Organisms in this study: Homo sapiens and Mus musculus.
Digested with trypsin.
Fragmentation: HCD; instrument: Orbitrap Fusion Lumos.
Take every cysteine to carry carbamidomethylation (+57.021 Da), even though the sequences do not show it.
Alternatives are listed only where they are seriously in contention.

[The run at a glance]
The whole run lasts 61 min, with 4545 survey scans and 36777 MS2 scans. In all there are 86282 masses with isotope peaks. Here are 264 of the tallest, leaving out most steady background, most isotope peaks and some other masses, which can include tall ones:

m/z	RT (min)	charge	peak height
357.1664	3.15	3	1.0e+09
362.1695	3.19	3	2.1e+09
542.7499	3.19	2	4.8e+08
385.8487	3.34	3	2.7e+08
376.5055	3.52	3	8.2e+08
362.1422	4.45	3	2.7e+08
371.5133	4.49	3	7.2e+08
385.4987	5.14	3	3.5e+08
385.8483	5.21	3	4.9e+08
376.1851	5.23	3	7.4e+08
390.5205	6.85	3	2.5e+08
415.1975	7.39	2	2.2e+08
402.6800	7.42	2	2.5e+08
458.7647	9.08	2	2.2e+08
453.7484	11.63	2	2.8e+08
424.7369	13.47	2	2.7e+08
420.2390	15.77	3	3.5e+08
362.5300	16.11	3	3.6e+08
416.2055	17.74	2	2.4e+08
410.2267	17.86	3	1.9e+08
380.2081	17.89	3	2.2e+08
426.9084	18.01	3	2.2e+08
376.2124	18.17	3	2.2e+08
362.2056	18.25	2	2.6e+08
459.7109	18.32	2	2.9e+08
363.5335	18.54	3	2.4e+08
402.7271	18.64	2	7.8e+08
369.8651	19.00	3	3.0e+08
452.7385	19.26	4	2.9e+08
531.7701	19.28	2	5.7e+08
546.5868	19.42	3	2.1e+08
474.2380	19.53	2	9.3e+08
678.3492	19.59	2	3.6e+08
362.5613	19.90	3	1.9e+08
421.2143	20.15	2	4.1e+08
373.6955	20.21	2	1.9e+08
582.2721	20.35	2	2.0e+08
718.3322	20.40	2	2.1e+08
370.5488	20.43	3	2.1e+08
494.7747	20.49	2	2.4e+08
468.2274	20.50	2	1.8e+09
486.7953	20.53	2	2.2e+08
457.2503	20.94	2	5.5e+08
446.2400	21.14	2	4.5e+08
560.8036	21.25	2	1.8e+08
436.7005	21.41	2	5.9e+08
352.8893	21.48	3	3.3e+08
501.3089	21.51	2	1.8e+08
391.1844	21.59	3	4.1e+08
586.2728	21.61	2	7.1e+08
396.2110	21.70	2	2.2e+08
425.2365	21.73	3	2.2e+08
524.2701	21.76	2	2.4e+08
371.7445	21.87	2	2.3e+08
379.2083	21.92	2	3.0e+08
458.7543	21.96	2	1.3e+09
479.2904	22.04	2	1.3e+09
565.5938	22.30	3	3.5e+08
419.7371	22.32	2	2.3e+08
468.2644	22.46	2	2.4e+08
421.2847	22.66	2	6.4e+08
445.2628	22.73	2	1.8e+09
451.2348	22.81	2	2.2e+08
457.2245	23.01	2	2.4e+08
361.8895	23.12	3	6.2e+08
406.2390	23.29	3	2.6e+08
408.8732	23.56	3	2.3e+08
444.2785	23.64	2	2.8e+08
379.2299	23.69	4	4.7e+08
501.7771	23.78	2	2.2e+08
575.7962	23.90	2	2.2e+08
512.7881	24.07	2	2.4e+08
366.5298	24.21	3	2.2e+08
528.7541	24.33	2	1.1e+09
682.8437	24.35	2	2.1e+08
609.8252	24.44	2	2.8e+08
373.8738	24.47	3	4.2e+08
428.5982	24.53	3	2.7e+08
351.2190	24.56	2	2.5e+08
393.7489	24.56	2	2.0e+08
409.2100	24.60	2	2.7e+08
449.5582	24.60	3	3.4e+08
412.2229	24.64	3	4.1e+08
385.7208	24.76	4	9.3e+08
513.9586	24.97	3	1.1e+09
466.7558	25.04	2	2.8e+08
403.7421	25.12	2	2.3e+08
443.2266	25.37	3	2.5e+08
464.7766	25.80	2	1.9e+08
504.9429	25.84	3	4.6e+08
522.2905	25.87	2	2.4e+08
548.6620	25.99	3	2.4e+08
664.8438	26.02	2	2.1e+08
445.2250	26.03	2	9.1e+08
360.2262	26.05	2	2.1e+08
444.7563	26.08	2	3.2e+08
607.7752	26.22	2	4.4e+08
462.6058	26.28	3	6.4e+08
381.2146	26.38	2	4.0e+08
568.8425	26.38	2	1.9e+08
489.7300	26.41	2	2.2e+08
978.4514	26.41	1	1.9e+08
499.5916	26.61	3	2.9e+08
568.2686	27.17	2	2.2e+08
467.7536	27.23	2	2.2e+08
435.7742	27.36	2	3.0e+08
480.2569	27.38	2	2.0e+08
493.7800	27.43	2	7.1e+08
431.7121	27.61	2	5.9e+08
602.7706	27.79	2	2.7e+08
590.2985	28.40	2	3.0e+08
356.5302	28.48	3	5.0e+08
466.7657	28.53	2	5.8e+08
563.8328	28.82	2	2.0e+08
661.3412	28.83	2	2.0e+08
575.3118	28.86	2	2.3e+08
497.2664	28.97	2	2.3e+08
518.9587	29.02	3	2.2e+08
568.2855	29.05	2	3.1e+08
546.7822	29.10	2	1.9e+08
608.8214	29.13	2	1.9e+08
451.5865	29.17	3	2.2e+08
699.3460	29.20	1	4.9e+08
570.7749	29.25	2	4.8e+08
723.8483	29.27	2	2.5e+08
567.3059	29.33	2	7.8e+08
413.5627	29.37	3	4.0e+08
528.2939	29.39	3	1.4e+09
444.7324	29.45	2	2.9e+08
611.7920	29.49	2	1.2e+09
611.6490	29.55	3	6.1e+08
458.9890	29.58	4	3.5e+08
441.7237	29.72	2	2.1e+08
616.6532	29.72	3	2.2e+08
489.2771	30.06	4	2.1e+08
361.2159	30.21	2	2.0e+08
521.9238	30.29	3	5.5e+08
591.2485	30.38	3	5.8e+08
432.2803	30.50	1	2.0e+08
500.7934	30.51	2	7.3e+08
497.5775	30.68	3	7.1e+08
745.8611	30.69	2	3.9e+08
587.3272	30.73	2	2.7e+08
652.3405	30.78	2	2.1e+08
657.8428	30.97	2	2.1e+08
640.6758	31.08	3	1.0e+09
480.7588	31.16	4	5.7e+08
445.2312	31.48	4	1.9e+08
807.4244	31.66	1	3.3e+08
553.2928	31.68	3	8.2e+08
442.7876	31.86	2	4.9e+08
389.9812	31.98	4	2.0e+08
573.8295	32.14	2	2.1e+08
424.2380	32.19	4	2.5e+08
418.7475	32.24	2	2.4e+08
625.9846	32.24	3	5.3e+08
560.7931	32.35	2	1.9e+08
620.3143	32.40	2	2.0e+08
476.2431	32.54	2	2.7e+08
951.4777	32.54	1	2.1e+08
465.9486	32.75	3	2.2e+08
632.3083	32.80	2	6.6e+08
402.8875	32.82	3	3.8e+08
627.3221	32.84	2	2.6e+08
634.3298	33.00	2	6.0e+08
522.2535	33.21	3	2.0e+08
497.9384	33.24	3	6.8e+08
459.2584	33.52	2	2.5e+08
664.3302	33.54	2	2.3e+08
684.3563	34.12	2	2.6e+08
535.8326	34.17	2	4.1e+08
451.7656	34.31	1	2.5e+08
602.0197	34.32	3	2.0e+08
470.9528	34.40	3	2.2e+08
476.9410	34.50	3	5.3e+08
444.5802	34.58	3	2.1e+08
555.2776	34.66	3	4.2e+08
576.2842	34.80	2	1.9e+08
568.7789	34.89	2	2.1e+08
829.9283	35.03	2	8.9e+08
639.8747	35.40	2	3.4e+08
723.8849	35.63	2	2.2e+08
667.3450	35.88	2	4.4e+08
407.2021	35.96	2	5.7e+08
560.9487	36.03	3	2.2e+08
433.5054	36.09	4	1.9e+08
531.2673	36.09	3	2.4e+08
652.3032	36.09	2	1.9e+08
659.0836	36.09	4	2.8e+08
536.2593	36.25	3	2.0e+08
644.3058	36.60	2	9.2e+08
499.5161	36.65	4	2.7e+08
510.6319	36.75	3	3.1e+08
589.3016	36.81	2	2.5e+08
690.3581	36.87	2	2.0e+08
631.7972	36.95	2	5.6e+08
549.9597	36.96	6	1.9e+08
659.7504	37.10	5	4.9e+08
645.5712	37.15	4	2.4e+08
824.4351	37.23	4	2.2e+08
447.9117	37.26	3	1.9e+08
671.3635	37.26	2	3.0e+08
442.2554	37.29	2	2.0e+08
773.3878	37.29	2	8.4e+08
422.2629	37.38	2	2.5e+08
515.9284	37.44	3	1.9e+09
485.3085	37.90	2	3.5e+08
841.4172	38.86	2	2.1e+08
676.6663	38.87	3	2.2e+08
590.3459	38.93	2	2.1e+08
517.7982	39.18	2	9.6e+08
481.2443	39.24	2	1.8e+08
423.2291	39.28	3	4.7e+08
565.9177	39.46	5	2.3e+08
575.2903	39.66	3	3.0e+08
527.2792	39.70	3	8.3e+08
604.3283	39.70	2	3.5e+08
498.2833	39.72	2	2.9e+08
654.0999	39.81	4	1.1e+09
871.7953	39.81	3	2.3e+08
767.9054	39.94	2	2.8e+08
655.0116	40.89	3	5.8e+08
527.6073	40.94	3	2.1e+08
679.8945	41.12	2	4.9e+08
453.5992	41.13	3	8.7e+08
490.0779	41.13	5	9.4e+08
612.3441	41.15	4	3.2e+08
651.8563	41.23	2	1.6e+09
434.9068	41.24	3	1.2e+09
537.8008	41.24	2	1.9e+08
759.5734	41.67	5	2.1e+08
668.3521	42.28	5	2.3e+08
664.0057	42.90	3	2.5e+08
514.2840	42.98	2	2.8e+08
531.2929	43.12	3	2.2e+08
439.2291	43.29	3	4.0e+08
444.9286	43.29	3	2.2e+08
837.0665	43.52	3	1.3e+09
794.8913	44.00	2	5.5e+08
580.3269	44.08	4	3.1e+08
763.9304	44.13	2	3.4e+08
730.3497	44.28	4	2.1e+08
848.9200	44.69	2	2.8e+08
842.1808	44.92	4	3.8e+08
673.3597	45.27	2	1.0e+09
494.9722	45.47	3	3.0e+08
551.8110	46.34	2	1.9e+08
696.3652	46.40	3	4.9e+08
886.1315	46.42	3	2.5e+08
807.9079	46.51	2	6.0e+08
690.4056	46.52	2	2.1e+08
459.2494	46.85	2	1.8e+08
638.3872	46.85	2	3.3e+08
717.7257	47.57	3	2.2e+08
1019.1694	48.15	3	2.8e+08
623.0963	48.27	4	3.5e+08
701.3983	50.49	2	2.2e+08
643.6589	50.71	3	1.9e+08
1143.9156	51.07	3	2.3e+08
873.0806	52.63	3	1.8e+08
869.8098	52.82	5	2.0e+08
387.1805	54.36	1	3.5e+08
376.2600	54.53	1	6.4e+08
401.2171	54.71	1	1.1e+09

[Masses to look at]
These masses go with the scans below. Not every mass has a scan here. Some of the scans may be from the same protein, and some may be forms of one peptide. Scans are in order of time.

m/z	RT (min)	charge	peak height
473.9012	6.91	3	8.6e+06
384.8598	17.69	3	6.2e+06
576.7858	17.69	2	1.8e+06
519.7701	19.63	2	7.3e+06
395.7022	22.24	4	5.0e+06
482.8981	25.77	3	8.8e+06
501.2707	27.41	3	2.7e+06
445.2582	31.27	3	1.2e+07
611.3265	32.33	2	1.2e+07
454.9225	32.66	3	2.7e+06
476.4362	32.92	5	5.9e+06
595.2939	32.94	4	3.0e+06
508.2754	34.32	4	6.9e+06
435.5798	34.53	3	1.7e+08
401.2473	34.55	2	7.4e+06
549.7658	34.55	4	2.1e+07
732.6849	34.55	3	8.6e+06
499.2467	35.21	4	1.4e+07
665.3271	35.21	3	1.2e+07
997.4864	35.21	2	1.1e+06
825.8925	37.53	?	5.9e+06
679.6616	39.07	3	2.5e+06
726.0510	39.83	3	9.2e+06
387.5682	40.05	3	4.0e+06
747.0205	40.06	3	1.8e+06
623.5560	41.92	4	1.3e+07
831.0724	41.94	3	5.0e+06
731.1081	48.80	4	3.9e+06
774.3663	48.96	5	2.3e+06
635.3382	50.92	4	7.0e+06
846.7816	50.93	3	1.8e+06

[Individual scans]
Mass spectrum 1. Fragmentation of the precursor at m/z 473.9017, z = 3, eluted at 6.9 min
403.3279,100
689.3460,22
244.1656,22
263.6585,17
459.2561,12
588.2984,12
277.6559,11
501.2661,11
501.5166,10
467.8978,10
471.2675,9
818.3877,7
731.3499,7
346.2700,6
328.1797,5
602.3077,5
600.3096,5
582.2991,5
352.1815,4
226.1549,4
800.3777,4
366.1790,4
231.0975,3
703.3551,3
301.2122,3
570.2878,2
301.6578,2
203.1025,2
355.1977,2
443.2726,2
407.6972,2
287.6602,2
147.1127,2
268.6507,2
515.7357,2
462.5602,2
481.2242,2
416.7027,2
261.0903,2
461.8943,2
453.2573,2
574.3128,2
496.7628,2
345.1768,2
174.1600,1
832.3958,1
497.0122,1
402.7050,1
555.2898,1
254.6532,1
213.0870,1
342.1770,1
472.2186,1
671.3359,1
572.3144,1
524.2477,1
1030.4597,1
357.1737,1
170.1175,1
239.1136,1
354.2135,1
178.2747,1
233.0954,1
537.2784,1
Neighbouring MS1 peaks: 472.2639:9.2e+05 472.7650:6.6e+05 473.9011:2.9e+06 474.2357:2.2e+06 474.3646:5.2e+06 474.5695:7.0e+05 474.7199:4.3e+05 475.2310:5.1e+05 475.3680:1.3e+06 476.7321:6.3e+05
Peptide call: RKGEMETESQPK (99%)
Source protein: PABIR family member 2 (PABIR2, Q7Z309)
Peak annotations:
147.1127	y1
226.1549	y2-H2O
244.1656	y2
301.6578	b5++
345.1768	y6++
354.2135	y3-H2O
355.1977	y3-NH3
357.1737	b6-H2O++
366.1790	b6++
407.6972	b7-H2O++
416.7027	b7++
443.2726	a4
453.2573	b4-H2O
459.2561	y4
467.8978	p-H2O+++
471.2675	b4
472.2186	b8-H2O++
481.2242	b8++
515.7357	b9-H2O++
570.2878	y5-H2O
574.3128	a5
588.2984	y5
602.3077	b5
671.3359	y6-H2O
689.3460	y6
703.3551	a6
731.3499	b6
800.3777	y7-H2O
818.3877	y7
832.3958	b7
1030.4597	b9-H2O

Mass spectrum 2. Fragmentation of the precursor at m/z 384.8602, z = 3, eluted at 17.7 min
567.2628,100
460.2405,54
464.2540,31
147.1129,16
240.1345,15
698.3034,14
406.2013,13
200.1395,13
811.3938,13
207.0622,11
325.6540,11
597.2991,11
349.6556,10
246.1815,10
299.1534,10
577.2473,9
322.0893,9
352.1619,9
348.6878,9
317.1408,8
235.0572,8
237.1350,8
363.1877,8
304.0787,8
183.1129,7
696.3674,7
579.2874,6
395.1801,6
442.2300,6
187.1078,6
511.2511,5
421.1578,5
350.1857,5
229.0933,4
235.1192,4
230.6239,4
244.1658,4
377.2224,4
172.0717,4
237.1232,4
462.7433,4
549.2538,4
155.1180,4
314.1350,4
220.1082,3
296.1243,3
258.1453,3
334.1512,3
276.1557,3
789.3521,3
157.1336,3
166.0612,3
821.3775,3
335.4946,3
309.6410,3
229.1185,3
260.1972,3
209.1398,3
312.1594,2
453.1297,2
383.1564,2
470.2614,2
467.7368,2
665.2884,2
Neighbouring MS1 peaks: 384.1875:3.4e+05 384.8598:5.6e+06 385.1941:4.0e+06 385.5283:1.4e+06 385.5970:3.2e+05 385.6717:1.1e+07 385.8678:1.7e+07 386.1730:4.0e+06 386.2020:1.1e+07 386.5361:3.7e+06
Peptide call: GGNIDVHPSEK (99%)
Source protein: Kinesin-associated protein 3 (KIFAP3, Q92845)
Peak annotations:
147.1129	y1
229.0933	b3
230.6239	y4++
258.1453	y2-H2O
276.1557	y2
296.1243	internal PSE-H2O
299.1534	y5++
314.1350	internal PSE
348.6878	y6++
352.1619	internal DVH
363.1877	y3
406.2013	y7++
442.2300	y4-H2O
460.2405	y4
462.7433	y8++
511.2511	y9-NH3++
579.2874	y5-H2O
597.2991	y5
696.3674	y6
811.3938	y7

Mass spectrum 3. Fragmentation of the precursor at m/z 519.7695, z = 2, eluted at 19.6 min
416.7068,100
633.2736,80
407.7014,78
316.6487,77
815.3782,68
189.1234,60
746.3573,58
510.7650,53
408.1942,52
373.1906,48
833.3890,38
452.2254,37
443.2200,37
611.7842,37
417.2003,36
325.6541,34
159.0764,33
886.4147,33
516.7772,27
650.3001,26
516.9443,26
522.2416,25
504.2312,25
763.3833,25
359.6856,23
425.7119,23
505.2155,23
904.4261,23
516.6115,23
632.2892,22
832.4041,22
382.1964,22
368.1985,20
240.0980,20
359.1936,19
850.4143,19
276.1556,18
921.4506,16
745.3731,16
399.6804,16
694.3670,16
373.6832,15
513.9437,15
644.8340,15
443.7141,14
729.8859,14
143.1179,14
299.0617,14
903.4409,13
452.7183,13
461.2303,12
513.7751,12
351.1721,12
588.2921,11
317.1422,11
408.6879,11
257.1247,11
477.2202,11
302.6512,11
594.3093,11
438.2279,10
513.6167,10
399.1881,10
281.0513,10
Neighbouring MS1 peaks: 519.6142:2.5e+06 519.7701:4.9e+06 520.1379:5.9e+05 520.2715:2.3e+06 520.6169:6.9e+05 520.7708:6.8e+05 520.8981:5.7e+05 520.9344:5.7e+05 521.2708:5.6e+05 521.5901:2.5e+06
Peptide call: QQQHQLSAV (99%)
Source protein: DISP complex protein LRCH3 (LRCH3, Q96II8)
Peak annotations:
159.0764	internal SA
189.1234	y2
240.0980	b2-NH3
257.1247	b2
276.1556	y3
316.6487	b5-H2O++
317.1422	b5-NH3++
325.6541	b5++
373.1906	b6-H2O++
373.6832	b6-NH3++
382.1964	b6++
416.7068	b7-H2O++
417.2003	b7-NH3++
425.7119	b7++
452.2254	b8-H2O++
452.7183	b8-NH3++
461.2303	b8++
504.2312	b4-H2O
505.2155	b4-NH3
510.7650	p-H2O++
522.2416	b4
632.2892	b5-H2O
633.2736	b5-NH3
650.3001	b5
745.3731	b6-H2O
746.3573	b6-NH3
763.3833	b6
832.4041	b7-H2O
833.3890	b7-NH3
850.4143	b7
903.4409	b8-H2O
904.4261	b8-NH3
921.4506	b8

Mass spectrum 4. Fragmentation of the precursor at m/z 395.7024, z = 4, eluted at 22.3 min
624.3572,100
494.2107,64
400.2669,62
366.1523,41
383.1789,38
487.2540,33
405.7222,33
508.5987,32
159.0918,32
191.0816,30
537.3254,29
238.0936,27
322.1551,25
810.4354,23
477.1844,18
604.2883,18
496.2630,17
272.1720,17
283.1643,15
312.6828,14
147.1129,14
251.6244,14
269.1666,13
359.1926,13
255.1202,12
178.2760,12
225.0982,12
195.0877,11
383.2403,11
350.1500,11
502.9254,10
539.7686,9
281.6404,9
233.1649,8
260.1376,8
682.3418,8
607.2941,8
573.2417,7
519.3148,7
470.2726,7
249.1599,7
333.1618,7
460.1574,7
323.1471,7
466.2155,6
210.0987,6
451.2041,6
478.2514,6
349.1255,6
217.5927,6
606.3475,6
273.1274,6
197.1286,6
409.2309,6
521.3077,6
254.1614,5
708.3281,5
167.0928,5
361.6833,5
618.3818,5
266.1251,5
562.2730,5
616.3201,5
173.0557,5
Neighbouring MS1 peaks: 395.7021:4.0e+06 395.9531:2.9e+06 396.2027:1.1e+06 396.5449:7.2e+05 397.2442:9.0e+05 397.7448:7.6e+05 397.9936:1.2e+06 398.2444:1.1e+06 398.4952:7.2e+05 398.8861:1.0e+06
Peptide call: (+43.01)-GHQQLYWSHPRK (85%)
Source protein: Small ribosomal subunit protein uS14 (RPS29, P62273)
Peak annotations:
147.1129	y1
159.0918	immonium W
210.0987	a2
225.0982	internal SH
238.0936	b2
254.1614	internal PR
266.1251	internal HQ
269.1666	y4++
312.6828	y5++
322.1551	internal YW-CO
349.1255	b3-NH3
350.1500	internal YW
366.1523	b3
383.2403	y3-NH3
400.2669	y3
405.7222	y6++
466.2155	a4
477.1844	b4-NH3
478.2514	y7-H2O++
487.2540	y7++
494.2107	b4
519.3148	y4-H2O
537.3254	y4
606.3475	y5-H2O
607.2941	b5
624.3572	y5
810.4354	y6

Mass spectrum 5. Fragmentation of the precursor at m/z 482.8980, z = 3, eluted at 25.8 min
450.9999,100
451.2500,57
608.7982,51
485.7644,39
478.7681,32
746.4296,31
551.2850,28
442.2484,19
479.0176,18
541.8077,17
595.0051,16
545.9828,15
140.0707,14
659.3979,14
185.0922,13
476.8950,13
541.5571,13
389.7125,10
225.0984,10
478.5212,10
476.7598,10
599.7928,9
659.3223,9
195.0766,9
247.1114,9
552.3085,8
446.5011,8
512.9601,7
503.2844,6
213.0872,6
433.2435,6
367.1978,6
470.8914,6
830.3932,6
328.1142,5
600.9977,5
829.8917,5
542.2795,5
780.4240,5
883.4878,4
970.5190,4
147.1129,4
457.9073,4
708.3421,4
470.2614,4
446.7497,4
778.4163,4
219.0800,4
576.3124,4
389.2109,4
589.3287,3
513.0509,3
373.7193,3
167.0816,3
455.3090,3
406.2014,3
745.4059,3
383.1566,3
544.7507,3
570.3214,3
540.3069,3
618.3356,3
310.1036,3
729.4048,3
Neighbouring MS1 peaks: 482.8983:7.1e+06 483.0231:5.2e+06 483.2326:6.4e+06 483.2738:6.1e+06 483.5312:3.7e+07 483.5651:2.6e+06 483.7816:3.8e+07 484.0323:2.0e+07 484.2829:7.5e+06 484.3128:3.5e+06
Peptide call: ETDMSHSGWRLK (99%)
Source protein: Homeodomain-interacting protein kinase 3 (HIPK3, Q9H422)
Peak annotations:
147.1129	y1
213.0872	b2-H2O
328.1142	b3-H2O
373.7193	y6++
406.2014	y10+++
433.2435	y7-H2O++
442.2484	y7++
476.7598	y8-H2O++
476.8950	p-H2O+++
485.7644	y8++
542.2795	y9-H2O++
551.2850	y9++
599.7928	y10-H2O++
608.7982	y10++
659.3223	y11++
659.3979	y5
729.4048	y6-NH3
746.4296	y6
883.4878	y7
970.5190	y8

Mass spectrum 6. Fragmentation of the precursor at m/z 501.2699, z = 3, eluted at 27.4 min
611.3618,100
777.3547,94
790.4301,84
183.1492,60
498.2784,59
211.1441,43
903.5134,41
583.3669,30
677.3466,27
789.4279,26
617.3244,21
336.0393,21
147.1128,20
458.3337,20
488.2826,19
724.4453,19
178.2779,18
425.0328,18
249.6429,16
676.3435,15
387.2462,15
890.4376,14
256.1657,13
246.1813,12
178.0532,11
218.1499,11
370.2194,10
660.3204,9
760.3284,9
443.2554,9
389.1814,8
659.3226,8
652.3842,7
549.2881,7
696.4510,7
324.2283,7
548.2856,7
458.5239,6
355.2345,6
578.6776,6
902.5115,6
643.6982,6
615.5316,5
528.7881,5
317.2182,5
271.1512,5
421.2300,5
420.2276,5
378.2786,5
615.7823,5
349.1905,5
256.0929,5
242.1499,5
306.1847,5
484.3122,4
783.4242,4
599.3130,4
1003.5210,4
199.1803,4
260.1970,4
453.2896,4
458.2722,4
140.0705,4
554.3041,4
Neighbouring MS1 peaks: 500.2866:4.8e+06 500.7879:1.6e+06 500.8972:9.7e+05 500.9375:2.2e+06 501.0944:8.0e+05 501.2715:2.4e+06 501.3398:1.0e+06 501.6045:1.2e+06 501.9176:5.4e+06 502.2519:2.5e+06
Peptide call: RNVQLICEGNGLK isolated at M+1 (99%)
Source protein: Kinesin-associated protein 3 (KIFAP3, Q92845)
Peak annotations:
147.1128	y1
242.1499	internal QL
249.6429	b4++
260.1970	y2
271.1512	b2
306.1847	b5++
317.2182	y3
355.2345	internal QLI
370.2194	b3
389.1814	y7++
488.2826	y5
498.2784	b4
583.3669	a5
599.3130	y6-H2O
611.3618	b5
617.3244	y6
696.4510	a6
724.4453	b6
760.3284	y7-NH3
777.3547	y7
890.4376	y8
1003.5210	y9

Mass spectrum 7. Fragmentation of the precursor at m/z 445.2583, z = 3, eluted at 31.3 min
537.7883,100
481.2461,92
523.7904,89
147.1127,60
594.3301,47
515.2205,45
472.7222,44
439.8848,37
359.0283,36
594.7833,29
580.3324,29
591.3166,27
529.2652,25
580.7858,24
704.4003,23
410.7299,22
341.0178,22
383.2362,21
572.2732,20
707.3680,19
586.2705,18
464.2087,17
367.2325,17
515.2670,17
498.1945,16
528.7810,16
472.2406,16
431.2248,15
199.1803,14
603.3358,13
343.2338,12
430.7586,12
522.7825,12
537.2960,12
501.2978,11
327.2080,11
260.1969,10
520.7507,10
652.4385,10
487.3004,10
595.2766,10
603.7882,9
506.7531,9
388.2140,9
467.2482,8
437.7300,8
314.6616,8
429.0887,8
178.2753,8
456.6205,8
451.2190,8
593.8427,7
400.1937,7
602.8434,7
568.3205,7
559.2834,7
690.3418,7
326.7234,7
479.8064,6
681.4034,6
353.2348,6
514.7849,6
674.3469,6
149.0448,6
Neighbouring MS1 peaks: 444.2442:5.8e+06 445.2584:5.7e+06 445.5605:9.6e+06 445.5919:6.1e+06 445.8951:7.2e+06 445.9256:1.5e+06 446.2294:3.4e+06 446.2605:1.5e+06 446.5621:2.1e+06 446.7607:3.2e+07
Peptide call: ADRREFVSLLK (98%)
Source protein: Homeodomain-interacting protein kinase 3 (HIPK3, Q9H422)
Peak annotations:
147.1127	y1
260.1969	y2
314.6616	b5++
383.2362	y9+++
437.7300	b7++
472.2406	b8-H2O++
481.2461	b8++
528.7810	b9-H2O++
537.7883	b9++
594.3301	b10++
Looks chimeric with: RKGPELPLVPVK (3+), giving y3 343.2338, b5 568.3205, y6 652.4385, b6 681.4034

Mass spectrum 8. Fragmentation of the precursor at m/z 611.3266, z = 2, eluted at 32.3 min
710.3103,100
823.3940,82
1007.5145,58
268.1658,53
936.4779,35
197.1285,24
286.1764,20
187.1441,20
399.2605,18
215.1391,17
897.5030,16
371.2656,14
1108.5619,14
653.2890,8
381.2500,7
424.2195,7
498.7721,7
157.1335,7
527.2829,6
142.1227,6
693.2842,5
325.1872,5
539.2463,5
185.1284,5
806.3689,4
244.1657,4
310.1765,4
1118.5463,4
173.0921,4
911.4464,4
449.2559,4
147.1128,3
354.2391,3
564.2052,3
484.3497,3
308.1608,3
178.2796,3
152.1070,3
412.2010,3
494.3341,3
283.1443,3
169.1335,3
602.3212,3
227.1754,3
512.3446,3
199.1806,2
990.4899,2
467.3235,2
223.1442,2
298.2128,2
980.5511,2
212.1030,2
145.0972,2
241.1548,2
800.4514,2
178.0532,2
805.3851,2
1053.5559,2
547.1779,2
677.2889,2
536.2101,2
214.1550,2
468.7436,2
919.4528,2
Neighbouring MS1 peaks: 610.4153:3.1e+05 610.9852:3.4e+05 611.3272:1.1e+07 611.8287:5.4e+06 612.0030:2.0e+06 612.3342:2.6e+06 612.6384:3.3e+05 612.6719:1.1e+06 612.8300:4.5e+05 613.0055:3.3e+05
Peptide call: LTALLGNDNYK (99%)
Source protein: Kinesin-associated protein 3 (KIFAP3, Q92845)
Peak annotations:
145.0972	internal TA-CO
147.1128	y1
157.1335	internal AL-CO
173.0921	internal TA
185.1284	internal AL
187.1441	a2
197.1285	b2-H2O
199.1806	internal LL-CO
215.1391	b2
227.1754	internal LL
268.1658	b3-H2O
286.1764	b3
298.2128	internal ALL
310.1765	y2
371.2656	a4
381.2500	b4-H2O
399.2605	b4
412.2010	y7++
424.2195	y3
468.7436	y8++
484.3497	a5
494.3341	b5-H2O
512.3446	b5
539.2463	y4
602.3212	p-H2O++
653.2890	y5
693.2842	y6-NH3
710.3103	y6
805.3851	y7-H2O
806.3689	y7-NH3
823.3940	y7
919.4528	y8-NH3
936.4779	y8
990.4899	y9-NH3
1007.5145	y9
1108.5619	y10

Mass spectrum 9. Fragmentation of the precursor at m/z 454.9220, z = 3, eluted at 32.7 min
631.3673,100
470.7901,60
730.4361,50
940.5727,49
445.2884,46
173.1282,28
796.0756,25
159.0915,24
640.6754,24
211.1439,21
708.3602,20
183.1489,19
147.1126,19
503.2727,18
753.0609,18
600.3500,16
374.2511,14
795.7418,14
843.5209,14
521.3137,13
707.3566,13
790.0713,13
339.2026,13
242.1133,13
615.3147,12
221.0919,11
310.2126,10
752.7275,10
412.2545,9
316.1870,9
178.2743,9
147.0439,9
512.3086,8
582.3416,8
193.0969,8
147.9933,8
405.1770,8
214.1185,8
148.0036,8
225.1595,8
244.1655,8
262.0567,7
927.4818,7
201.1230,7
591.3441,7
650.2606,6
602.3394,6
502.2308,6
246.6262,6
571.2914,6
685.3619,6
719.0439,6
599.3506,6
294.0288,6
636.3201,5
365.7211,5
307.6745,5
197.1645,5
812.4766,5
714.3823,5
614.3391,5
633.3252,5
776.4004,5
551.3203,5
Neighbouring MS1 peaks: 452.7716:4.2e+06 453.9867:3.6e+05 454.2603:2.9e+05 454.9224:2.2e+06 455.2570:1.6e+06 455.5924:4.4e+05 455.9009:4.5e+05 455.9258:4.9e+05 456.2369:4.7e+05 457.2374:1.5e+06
Peptide call: YGTTPLVWAARK (99%)
Source protein: Kinase D-interacting substrate of 220 kDa (KIDINS220, Q9ULH0)
Peak annotations:
147.1126	y1
159.0915	immonium W
183.1489	internal PL-CO
193.0969	a2
211.1439	internal PL
221.0919	b2
307.6745	y5-NH3++
310.2126	internal PLV
316.1870	y5++
365.7211	y6++
374.2511	y3
405.1770	b4-H2O
445.2884	y4
470.7901	y8++
502.2308	b5-H2O
512.3086	y9-H2O++
521.3137	y9++
591.3441	y11-H2O++
600.3500	y11++
614.3391	y5-NH3
615.3147	b6-H2O
631.3673	y5
633.3252	b6
714.3823	b7-H2O
730.4361	y6
843.5209	y7
940.5727	y8

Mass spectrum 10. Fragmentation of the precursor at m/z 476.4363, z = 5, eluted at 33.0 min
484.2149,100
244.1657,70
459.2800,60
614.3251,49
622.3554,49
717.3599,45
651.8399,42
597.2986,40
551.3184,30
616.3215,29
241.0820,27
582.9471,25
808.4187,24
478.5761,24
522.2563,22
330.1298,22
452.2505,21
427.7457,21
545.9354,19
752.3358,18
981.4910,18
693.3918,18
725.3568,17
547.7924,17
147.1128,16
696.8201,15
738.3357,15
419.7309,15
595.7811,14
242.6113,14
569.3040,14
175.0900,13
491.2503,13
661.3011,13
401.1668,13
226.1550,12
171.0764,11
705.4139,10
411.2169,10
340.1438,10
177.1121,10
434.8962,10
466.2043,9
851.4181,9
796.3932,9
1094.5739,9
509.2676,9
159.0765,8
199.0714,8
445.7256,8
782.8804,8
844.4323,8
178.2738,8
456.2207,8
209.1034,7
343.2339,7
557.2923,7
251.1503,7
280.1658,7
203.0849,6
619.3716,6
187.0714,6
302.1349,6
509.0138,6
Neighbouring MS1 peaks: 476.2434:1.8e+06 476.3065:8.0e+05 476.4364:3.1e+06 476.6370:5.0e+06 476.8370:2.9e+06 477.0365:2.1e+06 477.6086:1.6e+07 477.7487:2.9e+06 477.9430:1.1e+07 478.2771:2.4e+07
Peptide call: ESERLQAMMAHLHMRPSEPK (99%)
Source protein: Forkhead box protein P4 (FOXP4, Q8IVH2)
Peak annotations:
147.1128	y1
175.0900	internal AM-CO
199.0714	b2-H2O
203.0849	internal AM
209.1034	internal AH
226.1550	y2-H2O
242.6113	b4-H2O++
244.1657	y2
251.1503	internal HL
340.1438	internal MAH
411.2169	y10+++
434.8962	y11+++
478.5761	y12+++
484.2149	b4-H2O
491.2503	y8++
522.2563	y13+++
545.9354	y14+++
547.7924	y9++
557.2923	y5
597.2986	b5-H2O
616.3215	y10++
651.8399	y11++
717.3599	y12++
725.3568	b6-H2O
782.8804	y13++
796.3932	b7-H2O
844.4323	y7
981.4910	y8
1094.5739	y9

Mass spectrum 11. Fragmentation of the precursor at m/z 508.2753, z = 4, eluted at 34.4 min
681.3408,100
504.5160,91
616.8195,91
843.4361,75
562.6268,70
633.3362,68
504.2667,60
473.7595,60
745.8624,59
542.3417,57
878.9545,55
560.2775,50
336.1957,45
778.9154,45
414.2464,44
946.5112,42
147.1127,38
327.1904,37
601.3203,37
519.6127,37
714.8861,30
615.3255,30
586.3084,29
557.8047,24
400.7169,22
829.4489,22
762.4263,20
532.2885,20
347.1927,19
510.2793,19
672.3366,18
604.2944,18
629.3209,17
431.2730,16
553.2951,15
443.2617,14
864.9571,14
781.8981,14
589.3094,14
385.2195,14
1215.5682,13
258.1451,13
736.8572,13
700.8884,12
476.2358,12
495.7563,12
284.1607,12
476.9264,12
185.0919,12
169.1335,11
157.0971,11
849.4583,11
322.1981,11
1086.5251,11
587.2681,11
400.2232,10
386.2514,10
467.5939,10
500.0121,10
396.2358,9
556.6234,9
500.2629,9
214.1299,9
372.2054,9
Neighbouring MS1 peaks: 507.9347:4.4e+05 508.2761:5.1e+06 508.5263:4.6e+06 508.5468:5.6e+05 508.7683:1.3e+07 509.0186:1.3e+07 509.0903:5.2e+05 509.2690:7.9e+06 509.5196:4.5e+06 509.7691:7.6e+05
Peptide call: RIDFTPVSPAPSPTRGFGK (99%)
Source protein: PABIR family member 2 (PABIR2, Q7Z309)
Peak annotations:
147.1127	y1
284.1607	internal PVS
372.2054	y11+++
385.2195	b3
473.7595	y9++
532.2885	b4
557.8047	y11++
601.3203	y12++
615.3255	b5-H2O
633.3362	b5
762.4263	y7
849.4583	y8
946.5112	y9

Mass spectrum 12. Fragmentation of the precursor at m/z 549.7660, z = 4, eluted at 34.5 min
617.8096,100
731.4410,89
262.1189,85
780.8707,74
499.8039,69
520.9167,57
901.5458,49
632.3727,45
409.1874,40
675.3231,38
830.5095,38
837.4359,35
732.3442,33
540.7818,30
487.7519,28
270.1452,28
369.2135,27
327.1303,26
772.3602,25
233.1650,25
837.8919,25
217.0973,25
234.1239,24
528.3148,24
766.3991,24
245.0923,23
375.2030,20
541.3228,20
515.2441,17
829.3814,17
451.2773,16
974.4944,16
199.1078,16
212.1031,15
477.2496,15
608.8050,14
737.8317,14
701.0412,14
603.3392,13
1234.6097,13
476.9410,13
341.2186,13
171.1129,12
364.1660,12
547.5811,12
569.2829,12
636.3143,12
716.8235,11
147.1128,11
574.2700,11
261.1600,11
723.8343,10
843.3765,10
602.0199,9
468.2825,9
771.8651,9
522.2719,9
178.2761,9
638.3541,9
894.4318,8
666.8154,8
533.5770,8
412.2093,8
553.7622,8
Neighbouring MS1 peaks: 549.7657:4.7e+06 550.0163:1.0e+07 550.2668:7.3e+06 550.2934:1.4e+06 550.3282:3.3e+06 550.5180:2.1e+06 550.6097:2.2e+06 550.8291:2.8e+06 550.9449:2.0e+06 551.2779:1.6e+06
Peptide call: FNFLNPNDPYHAYYRHK (99%)
Source protein: Splicing factor 3A subunit 1 (SF3A1, Q15459)
Peak annotations:
147.1128	y1
212.1031	internal NP
233.1650	internal FL-CO
234.1239	a2
245.0923	b2-NH3
261.1600	internal FL
262.1189	b2
327.1303	internal PND
375.2030	internal NFL
409.1874	b3
412.2093	y9+++
487.7519	y7++
520.9167	y12+++
522.2719	b4
569.2829	y8++
603.3392	y4
617.8096	y9++
636.3143	b5
666.8154	y10-NH3++
675.3231	y10++
723.8343	y11-NH3++
732.3442	y11++
766.3991	y5
771.8651	y12-H2O++
772.3602	y12-NH3++
780.8707	y12++
829.3814	y13-NH3++
837.4359	y6
837.8919	y13++
894.4318	y14++
974.4944	y7
1234.6097	y9

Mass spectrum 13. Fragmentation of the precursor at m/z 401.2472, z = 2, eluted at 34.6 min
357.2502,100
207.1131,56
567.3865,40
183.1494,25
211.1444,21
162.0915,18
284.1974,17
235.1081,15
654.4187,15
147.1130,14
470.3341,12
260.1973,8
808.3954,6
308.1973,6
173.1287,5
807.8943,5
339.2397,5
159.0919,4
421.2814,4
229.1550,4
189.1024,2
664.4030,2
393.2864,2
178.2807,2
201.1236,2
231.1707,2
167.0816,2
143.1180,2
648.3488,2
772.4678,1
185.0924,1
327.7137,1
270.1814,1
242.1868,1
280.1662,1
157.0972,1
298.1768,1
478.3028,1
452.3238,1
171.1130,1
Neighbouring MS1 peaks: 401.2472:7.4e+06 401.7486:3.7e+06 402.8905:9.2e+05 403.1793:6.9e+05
Peptide call: FSPLPLK (99%)
Source protein: Homeodomain-interacting protein kinase 3 (HIPK3, Q9H422) (or a close relative)
Peak annotations:
147.1130	y1
157.0972	internal SP-CO
167.0816	internal SP-H2O
183.1494	internal PL-CO
185.0924	internal SP
207.1131	a2
211.1444	internal PL
235.1081	b2
242.1868	y2-H2O
260.1973	y2
280.1662	internal SPL-H2O
284.1974	y5++
298.1768	internal SPL
308.1973	internal PLP
327.7137	y6++
339.2397	y3-H2O
357.2502	y3
421.2814	internal PLPL
452.3238	y4-H2O
470.3341	y4
567.3865	y5
654.4187	y6

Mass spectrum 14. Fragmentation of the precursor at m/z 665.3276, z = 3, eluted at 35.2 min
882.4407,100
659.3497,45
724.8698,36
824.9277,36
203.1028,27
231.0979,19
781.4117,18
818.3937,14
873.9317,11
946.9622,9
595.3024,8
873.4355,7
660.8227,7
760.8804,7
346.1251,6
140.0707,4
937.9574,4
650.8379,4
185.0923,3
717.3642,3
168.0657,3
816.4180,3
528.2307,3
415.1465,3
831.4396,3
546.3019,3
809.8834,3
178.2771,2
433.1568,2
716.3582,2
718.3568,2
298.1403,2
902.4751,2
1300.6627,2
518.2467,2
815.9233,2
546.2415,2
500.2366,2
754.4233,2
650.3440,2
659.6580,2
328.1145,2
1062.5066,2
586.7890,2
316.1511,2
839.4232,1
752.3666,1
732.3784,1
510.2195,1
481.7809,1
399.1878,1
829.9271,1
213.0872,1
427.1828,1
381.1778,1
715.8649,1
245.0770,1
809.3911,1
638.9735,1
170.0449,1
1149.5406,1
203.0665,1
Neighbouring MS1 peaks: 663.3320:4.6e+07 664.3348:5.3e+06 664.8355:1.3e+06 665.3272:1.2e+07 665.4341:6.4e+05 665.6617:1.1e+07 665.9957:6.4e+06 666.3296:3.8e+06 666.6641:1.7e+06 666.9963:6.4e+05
Peptide call: TEDSLMPEEEFLRRNK (99%)
Source protein: Splicing factor 3A subunit 1 (SF3A1, Q15459)
Peak annotations:
203.0665	internal DS
203.1028	a2
213.0872	b2-H2O
231.0979	b2
245.0770	internal ED
298.1403	internal DSL-H2O
316.1511	internal DSL
328.1145	b3-H2O
346.1251	b3
415.1465	b4-H2O
433.1568	b4
481.7809	y7++
518.2467	a5
528.2307	b5-H2O
546.2415	b5
546.3019	y8++
650.3440	y10-H2O++
650.8379	y10-NH3++
659.3497	y10++
659.6580	p-NH3+++
715.8649	y11-H2O++
716.3582	y11-NH3++
724.8698	y11++
781.4117	y12++
815.9233	y13-H2O++
816.4180	y13-NH3++
824.9277	y13++
873.4355	y14-H2O++
873.9317	y14-NH3++
882.4407	y14++
937.9574	y15-H2O++
946.9622	y15++
1300.6627	y10-NH3

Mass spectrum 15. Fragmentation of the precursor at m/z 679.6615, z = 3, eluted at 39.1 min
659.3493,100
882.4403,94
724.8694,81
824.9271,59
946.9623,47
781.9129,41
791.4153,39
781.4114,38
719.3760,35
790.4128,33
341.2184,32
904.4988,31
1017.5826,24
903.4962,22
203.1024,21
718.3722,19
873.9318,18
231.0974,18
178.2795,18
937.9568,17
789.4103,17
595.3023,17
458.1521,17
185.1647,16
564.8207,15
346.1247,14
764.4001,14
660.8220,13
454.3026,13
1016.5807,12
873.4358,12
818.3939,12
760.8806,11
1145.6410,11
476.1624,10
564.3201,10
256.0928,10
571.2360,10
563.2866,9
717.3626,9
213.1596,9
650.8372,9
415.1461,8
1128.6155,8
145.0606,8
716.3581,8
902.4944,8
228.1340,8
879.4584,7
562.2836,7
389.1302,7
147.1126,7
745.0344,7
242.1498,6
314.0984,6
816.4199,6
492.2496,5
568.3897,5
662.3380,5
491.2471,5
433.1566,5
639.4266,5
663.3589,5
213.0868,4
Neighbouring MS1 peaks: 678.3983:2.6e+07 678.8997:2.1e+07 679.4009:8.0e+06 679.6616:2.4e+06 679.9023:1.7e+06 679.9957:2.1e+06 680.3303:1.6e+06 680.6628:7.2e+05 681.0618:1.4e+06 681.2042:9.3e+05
Peptide call: (+43.01)-TEDSLMPEEEFLRRNK (40%)
Source protein: Splicing factor 3A subunit 1 (SF3A1, Q15459), if the peptide is right
Peak annotations:
145.0606	b1
147.1126	y1
256.0928	b2-H2O
389.1302	b3
458.1521	b4-H2O
476.1624	b4
571.2360	b5-H2O
650.8372	y10-NH3++
659.3493	y10++
716.3581	y11-NH3++
724.8694	y11++
781.4114	y12++
781.9129	y12++ iso1
816.4199	y13-NH3++
824.9271	y13++
873.4358	y14-H2O++
873.9318	y14-NH3++
882.4403	y14++
937.9568	y15-H2O++
946.9623	y15++

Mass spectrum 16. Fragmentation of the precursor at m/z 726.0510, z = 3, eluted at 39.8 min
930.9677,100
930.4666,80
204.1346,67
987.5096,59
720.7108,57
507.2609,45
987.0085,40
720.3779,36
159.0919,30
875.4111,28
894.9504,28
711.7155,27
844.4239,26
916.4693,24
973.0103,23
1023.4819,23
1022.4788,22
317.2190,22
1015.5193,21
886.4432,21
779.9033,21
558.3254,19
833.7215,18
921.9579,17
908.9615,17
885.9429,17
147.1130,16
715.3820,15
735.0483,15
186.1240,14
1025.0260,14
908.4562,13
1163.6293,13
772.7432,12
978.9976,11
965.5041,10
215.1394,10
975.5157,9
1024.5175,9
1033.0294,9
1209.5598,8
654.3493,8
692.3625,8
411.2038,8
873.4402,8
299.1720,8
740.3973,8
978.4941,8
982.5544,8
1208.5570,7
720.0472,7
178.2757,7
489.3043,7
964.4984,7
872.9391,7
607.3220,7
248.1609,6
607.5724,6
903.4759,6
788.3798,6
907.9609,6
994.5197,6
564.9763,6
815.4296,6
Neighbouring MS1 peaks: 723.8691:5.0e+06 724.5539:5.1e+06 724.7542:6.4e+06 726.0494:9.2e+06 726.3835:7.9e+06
Peptide call: (+43.01)-QLAERRTDIFGVEETAIGK (50%)
Source protein: Splicing factor 3A subunit 1 (SF3A1, Q15459), if the peptide is right
Peak annotations:
147.1130	y1
186.1240	y2-H2O
204.1346	y2
317.2190	y3
489.3043	y5
507.2609	b8++
715.3820	b12++
720.0472	p-H2O+++
720.3779	p-NH3+++
720.7108	p-NH3+++ iso1
779.9033	b13++
844.4239	b14++
885.9429	b15-H2O++
886.4432	b15-H2O++ iso1
894.9504	b15++
903.4759	y9
921.9579	b16-NH3++
930.4666	b16++
930.9677	b16++ iso1
978.4941	b17-NH3++
978.9976	b17-NH3++ iso1
987.0085	b17++
987.5096	b17++ iso1
994.5197	y18-NH3++
1015.5193	b18++
1163.6293	y11

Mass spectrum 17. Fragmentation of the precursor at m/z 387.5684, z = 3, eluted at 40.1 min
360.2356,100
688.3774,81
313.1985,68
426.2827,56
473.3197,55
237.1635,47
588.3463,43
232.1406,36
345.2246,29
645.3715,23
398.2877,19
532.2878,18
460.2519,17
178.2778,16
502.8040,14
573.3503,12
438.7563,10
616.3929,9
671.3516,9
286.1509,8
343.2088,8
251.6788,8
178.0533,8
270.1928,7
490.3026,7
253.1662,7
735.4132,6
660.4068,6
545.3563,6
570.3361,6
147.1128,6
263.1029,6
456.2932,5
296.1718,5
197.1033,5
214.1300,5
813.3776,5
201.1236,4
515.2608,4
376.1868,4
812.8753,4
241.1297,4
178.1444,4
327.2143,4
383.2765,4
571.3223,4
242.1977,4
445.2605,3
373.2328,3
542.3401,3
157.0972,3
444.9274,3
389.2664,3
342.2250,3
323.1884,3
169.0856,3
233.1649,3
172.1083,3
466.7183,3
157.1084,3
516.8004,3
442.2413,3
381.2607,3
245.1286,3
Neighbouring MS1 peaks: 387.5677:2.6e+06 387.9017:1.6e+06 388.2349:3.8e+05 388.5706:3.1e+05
Peptide call: (+43.01)-IRIFDLGRK (90%)
Source protein: Large ribosomal subunit protein uL16 (RPL10, P27635) (or a close relative)
Peak annotations:
147.1128	y1
157.0972	b1
172.1083	y3-NH3++
214.1300	internal GR
237.1635	y4++
242.1977	internal RI-CO
263.1029	internal FD
270.1928	internal RI
296.1718	b2-NH3
313.1985	b2
327.2143	internal LGR
342.2250	y3-H2O
343.2088	y3-NH3
360.2356	y3
376.1868	internal IFD
398.2877	a3
426.2827	b3
442.2413	internal DLGR
456.2932	y4-NH3
473.3197	y4
502.8040	y8++
532.2878	internal RIFD
545.3563	a4
570.3361	y5-H2O
571.3223	y5-NH3
573.3503	b4
588.3463	y5
671.3516	b5-NH3
688.3774	b5
735.4132	y6

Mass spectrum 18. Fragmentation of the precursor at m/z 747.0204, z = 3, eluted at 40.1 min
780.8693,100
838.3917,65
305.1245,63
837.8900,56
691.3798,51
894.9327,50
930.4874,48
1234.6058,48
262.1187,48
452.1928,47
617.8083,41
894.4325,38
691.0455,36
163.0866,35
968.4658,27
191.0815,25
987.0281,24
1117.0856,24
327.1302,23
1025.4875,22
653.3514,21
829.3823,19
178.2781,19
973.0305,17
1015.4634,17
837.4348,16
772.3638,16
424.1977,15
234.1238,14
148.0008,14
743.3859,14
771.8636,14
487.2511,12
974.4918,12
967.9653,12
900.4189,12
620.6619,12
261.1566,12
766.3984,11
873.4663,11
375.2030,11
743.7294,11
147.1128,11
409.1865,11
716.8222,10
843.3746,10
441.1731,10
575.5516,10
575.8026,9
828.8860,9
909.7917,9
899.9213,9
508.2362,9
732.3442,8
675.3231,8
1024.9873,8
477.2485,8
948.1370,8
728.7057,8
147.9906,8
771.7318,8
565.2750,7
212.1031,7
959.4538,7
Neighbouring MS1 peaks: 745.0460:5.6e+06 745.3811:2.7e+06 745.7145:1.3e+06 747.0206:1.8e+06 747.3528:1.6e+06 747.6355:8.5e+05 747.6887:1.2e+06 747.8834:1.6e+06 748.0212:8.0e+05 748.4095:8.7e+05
Compared with scan 12, this peptide measures about 43.00 Da heavier. Recurring here: that scan's y7, y9, y9++, y10++, y11++, y12++, y13++ and y14++. Moved by the same mass: that scan's b2 to 305.1245, b3 to 452.1928, b4 to 565.2750.
Peptide call: (+43.01)-FNFLNPNDPYHAYYRHK (90%)
Source protein: Splicing factor 3A subunit 1 (SF3A1, Q15459)
Peak annotations:
147.1128	y1
163.0866	a1
191.0815	b1
212.1031	internal NP
234.1238	internal NF-CO
262.1187	internal NF
305.1245	b2
327.1302	internal PND
375.2030	internal NFL
424.1977	a3
441.1731	internal NPND
452.1928	b3
565.2750	b4
617.8083	y9++
675.3231	y10++
732.3442	y11++
766.3984	y5
771.8636	y12-H2O++
772.3638	y12-NH3++
780.8693	y12++
828.8860	y13-H2O++
829.3823	y13-NH3++
837.4348	y6
837.8900	y13++
838.3917	y13++ iso1
894.4325	y14++
894.9327	y14++ iso1
959.4538	y15-NH3++
967.9653	y15++
968.4658	y15++ iso1
974.4918	y7
1024.9873	y16++
1234.6058	y9

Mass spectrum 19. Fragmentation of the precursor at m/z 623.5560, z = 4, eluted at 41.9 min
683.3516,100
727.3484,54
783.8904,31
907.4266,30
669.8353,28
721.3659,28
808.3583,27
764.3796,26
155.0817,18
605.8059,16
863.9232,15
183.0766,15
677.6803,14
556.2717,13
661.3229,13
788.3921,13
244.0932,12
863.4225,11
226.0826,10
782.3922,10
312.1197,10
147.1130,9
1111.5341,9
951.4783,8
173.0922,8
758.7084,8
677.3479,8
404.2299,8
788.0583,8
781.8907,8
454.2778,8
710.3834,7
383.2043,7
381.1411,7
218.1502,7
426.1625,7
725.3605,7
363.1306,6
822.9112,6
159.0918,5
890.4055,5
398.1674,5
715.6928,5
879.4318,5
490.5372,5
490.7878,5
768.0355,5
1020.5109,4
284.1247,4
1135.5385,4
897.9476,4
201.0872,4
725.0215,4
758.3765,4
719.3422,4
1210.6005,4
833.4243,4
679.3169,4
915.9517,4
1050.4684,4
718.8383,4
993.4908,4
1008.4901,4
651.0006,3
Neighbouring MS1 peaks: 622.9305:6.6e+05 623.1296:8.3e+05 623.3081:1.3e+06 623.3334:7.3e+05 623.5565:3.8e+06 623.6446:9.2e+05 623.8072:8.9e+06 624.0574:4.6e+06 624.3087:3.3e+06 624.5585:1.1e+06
Peptide call: EAENPREVLDQVCYRVEWAK (99%)
Source protein: Splicing factor 3A subunit 1 (SF3A1, Q15459)
Peak annotations:
147.1130	y1
159.0918	immonium W
173.0922	a2
183.0766	b2-H2O
201.0872	b2
218.1502	y2
226.0826	internal EN-H2O
244.0932	internal EN
312.1197	b3-H2O
383.2043	internal PRE
404.2299	y3
426.1625	b4-H2O
556.2717	y8++
605.8059	y9++
651.0006	y15+++
661.3229	y10-NH3++
669.8353	y10++
679.3169	b6-H2O
683.3516	y16+++
710.3834	internal PREVLD
718.8383	y11-NH3++
719.3422	y11-NH3++ iso1
721.3659	y17+++
727.3484	y11++
764.3796	y18+++
783.8904	y12++
788.0583	y19+++
788.3921	y19+++ iso1
808.3583	b7-H2O
833.4243	y13++
897.9476	y14++
907.4266	b8-H2O
1020.5109	b9-H2O
1111.5341	y8
1135.5385	b10-H2O
1210.6005	y9

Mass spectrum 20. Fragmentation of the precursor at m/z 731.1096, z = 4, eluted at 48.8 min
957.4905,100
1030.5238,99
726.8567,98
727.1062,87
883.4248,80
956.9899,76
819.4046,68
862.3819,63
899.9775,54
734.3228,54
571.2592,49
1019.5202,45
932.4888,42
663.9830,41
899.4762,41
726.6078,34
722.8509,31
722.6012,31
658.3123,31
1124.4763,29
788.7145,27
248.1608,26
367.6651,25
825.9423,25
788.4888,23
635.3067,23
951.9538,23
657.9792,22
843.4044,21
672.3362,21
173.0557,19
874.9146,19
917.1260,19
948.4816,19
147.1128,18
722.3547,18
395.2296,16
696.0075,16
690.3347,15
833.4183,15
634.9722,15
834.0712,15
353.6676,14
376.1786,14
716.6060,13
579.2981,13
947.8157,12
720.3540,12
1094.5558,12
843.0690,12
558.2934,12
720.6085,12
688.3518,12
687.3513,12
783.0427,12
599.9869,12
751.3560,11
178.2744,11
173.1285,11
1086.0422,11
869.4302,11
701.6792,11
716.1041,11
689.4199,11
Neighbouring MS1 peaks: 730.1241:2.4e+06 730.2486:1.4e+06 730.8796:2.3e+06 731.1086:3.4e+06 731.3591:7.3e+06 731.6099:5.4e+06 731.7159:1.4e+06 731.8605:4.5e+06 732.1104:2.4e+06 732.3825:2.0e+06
Peptide call: (+43.01)-EQRNYQFDFLRPQHSLFNYFTK (80%)
Source protein: Splicing factor 3A subunit 1 (SF3A1, Q15459), if the peptide is right
Peak annotations:
147.1128	y1
173.0557	b1
248.1608	y2
367.6651	b5++
395.2296	y3
558.2934	y4
571.2592	b4
599.9869	y14+++
634.9722	b14+++
635.3067	b14+++ iso1
663.9830	b15+++
672.3362	y5
687.3513	y16+++
701.6792	b16+++
726.6078	p-H2O++++
726.8567	p-NH3++++
727.1062	p-NH3++++ iso1
734.3228	b5
788.7145	b18+++
819.4046	y6
825.9423	y13++
843.0690	b19+++
843.4044	b19+++ iso1
862.3819	b6
874.9146	b13-NH3++
883.4248	b13++
899.4762	y14++
899.9775	y14++ iso1
917.1260	y21+++
932.4888	y7
948.4816	y15-NH3++
951.9538	b14++
956.9899	y15++
957.4905	y15++ iso1
1019.5202	y8
1030.5238	y16++
1086.0422	y17-NH3++
1094.5558	y17++
1124.4763	b8

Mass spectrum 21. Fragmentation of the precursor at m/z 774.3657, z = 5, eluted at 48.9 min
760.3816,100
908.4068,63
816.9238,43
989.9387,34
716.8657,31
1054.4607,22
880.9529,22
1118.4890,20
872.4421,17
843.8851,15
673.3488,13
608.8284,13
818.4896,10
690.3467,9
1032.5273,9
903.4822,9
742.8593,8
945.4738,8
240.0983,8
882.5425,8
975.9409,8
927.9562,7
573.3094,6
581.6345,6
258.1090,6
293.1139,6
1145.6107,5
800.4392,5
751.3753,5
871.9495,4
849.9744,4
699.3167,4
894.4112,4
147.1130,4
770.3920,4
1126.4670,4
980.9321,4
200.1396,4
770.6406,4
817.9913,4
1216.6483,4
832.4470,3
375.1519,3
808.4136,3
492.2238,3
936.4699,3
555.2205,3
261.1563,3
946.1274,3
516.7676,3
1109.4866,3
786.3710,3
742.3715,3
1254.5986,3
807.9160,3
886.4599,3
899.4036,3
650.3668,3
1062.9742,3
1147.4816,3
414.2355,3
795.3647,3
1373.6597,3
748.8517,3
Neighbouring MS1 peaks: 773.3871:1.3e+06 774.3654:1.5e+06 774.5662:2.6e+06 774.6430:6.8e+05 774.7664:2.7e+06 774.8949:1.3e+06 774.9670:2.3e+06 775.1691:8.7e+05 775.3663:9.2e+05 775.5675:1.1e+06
Peptide call: AKVDEFPLCGHMVSDEYEQLSSEALEAARICANK (99%)
Source protein: Large ribosomal subunit protein uL16 (RPL10, P27635) (or a close relative)
Peak annotations:
147.1130	y1
200.1396	b2
240.0983	internal EQ-H2O
258.1090	internal EQ
261.1563	y2
293.1139	internal EY
375.1519	internal SSEA
414.2355	b4
492.2238	y4
516.7676	y9++
573.3094	y10++
608.8284	y11++
673.3488	y12++
690.3467	b6
716.8657	y13++
742.8593	b13++
751.3753	y14-H2O++
760.3816	y14++
786.3710	b14++
807.9160	y15-H2O++
808.4136	y15-NH3++
816.9238	y15++
832.4470	y7
843.8851	b15++
871.9495	y16-H2O++
872.4421	y16-NH3++
880.9529	y16++
886.4599	y8-NH3
899.4036	b16-H2O++
903.4822	y8
908.4068	b16++
936.4699	y17-H2O++
945.4738	y17++
980.9321	b17-H2O++
989.9387	b17++
1032.5273	y9
1054.4607	b18++
1109.4866	b19-H2O++
1118.4890	b19++
1145.6107	y10
1216.6483	y11
1254.5986	b11

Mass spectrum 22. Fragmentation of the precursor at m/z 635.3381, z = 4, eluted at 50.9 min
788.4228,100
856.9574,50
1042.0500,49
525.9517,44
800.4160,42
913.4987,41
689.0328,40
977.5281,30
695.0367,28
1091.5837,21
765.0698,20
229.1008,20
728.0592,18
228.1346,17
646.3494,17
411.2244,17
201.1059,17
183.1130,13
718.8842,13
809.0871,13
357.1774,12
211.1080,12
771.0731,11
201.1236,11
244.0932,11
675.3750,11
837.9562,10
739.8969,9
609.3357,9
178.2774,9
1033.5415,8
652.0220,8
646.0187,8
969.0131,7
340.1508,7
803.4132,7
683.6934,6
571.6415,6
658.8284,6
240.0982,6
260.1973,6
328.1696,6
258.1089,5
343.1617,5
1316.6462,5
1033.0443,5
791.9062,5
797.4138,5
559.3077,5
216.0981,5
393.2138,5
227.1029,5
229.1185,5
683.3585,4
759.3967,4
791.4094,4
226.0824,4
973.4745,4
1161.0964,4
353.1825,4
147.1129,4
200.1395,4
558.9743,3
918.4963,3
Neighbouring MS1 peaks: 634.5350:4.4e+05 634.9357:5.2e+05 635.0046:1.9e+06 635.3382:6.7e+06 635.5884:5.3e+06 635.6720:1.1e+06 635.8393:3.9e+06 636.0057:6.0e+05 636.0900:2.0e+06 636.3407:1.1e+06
Peptide call: LNEVEQLLYYLQNRRDSLSGK (99%)
Source protein: Kinesin-associated protein 3 (KIFAP3, Q92845)
Peak annotations:
147.1129	y1
183.1130	internal SL-H2O
200.1395	a2
201.1236	internal SL
211.1080	b2-NH3
216.0981	internal NE-CO
226.0824	internal NE-H2O
228.1346	b2
229.1185	internal EV
240.0982	internal EQ-H2O
244.0932	internal NE
258.1089	internal EQ
340.1508	b3-NH3
343.1617	internal NEV
357.1774	b3
571.6415	y14+++
609.3357	y15+++
652.0220	y16+++
683.3585	b16+++
683.6934	b16+++ iso1
695.0367	y17+++
718.8842	y12++
728.0592	y18+++
771.0731	y19+++
791.4094	y13-H2O++
791.9062	y13-NH3++
800.4160	y13++
809.0871	y20+++
856.9574	y14++
913.4987	y15++
969.0131	y16-NH3++
977.5281	y16++
1033.0443	y17-H2O++
1033.5415	y17-NH3++
1042.0500	y17++
1091.5837	y18++

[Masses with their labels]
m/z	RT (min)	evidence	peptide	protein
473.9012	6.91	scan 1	RKGEMETESQPK	PABIR2
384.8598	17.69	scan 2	GGNIDVHPSEK	KIFAP3
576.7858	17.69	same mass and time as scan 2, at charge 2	GGNIDVHPSEK	KIFAP3
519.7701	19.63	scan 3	QQQHQLSAV	LRCH3
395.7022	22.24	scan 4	(+43.01)-GHQQLYWSHPRK	RPS29
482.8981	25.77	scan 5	ETDMSHSGWRLK	HIPK3
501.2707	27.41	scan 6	RNVQLICEGNGLK isolated at M+1	KIFAP3
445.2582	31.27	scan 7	ADRREFVSLLK	HIPK3
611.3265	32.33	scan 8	LTALLGNDNYK	KIFAP3
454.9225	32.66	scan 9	YGTTPLVWAARK	KIDINS220
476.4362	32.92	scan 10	ESERLQAMMAHLHMRPSEPK	FOXP4
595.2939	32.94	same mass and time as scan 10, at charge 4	ESERLQAMMAHLHMRPSEPK	FOXP4
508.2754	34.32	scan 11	RIDFTPVSPAPSPTRGFGK	PABIR2
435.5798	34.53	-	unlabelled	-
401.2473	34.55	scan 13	FSPLPLK	HIPK3 (or a close relative)
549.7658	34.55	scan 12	FNFLNPNDPYHAYYRHK	SF3A1
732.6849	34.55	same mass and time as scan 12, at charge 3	FNFLNPNDPYHAYYRHK	SF3A1
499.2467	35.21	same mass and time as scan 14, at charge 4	TEDSLMPEEEFLRRNK	SF3A1
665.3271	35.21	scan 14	TEDSLMPEEEFLRRNK	SF3A1
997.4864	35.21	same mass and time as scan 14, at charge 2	TEDSLMPEEEFLRRNK	SF3A1
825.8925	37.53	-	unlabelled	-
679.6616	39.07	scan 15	(+43.01)-TEDSLMPEEEFLRRNK (only a guess)	SF3A1, if the peptide is right
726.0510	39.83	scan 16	(+43.01)-QLAERRTDIFGVEETAIGK (only a guess)	SF3A1, if the peptide is right
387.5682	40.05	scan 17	(+43.01)-IRIFDLGRK	RPL10 (or a close relative)
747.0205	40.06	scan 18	(+43.01)-FNFLNPNDPYHAYYRHK	SF3A1
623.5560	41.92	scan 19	EAENPREVLDQVCYRVEWAK	SF3A1
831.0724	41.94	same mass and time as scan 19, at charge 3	EAENPREVLDQVCYRVEWAK	SF3A1
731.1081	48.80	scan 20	(+43.01)-EQRNYQFDFLRPQHSLFNYFTK (uncertain)	SF3A1, if the peptide is right
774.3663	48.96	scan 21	AKVDEFPLCGHMVSDEYEQLSSEALEAARICANK	RPL10 (or a close relative)
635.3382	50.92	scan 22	LNEVEQLLYYLQNRRDSLSGK	KIFAP3
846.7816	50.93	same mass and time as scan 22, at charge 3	LNEVEQLLYYLQNRRDSLSGK	KIFAP3

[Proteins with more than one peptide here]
- Scans 1 and 11: 2 peptides of PABIR family member 2 (PABIR2, Q7Z309). These scans cover residues 108-126 and 166-177 of its 247 residues.
- Scans 2, 6, 8 and 22: 4 peptides of Kinesin-associated protein 3 (KIFAP3, Q92845). These scans cover residues 15-25, 86-106, 390-400 and 457-469 of its 792 residues.
- Scans 5, 7 and 13: 3 peptides of Homeodomain-interacting protein kinase 3 (HIPK3, Q9H422). These scans cover residues 291-297, 436-447 and 493-503 of its 1215 residues. 1 of the peptides could also come from a close relative.
- Scans 12, 14, 18 and 19: 3 peptides of Splicing factor 3A subunit 1 (SF3A1, Q15459). These scans cover residues 81-97, 232-251 and 687-702 of its 793 residues. Scans 15, 16 and 20 may belong here too.
- Scans 17 and 21: 2 peptides of Large ribosomal subunit protein uL16 (RPL10, P27635). These scans cover residues 31-39 and 41-74 of its 214 residues. Each could also come from a close relative.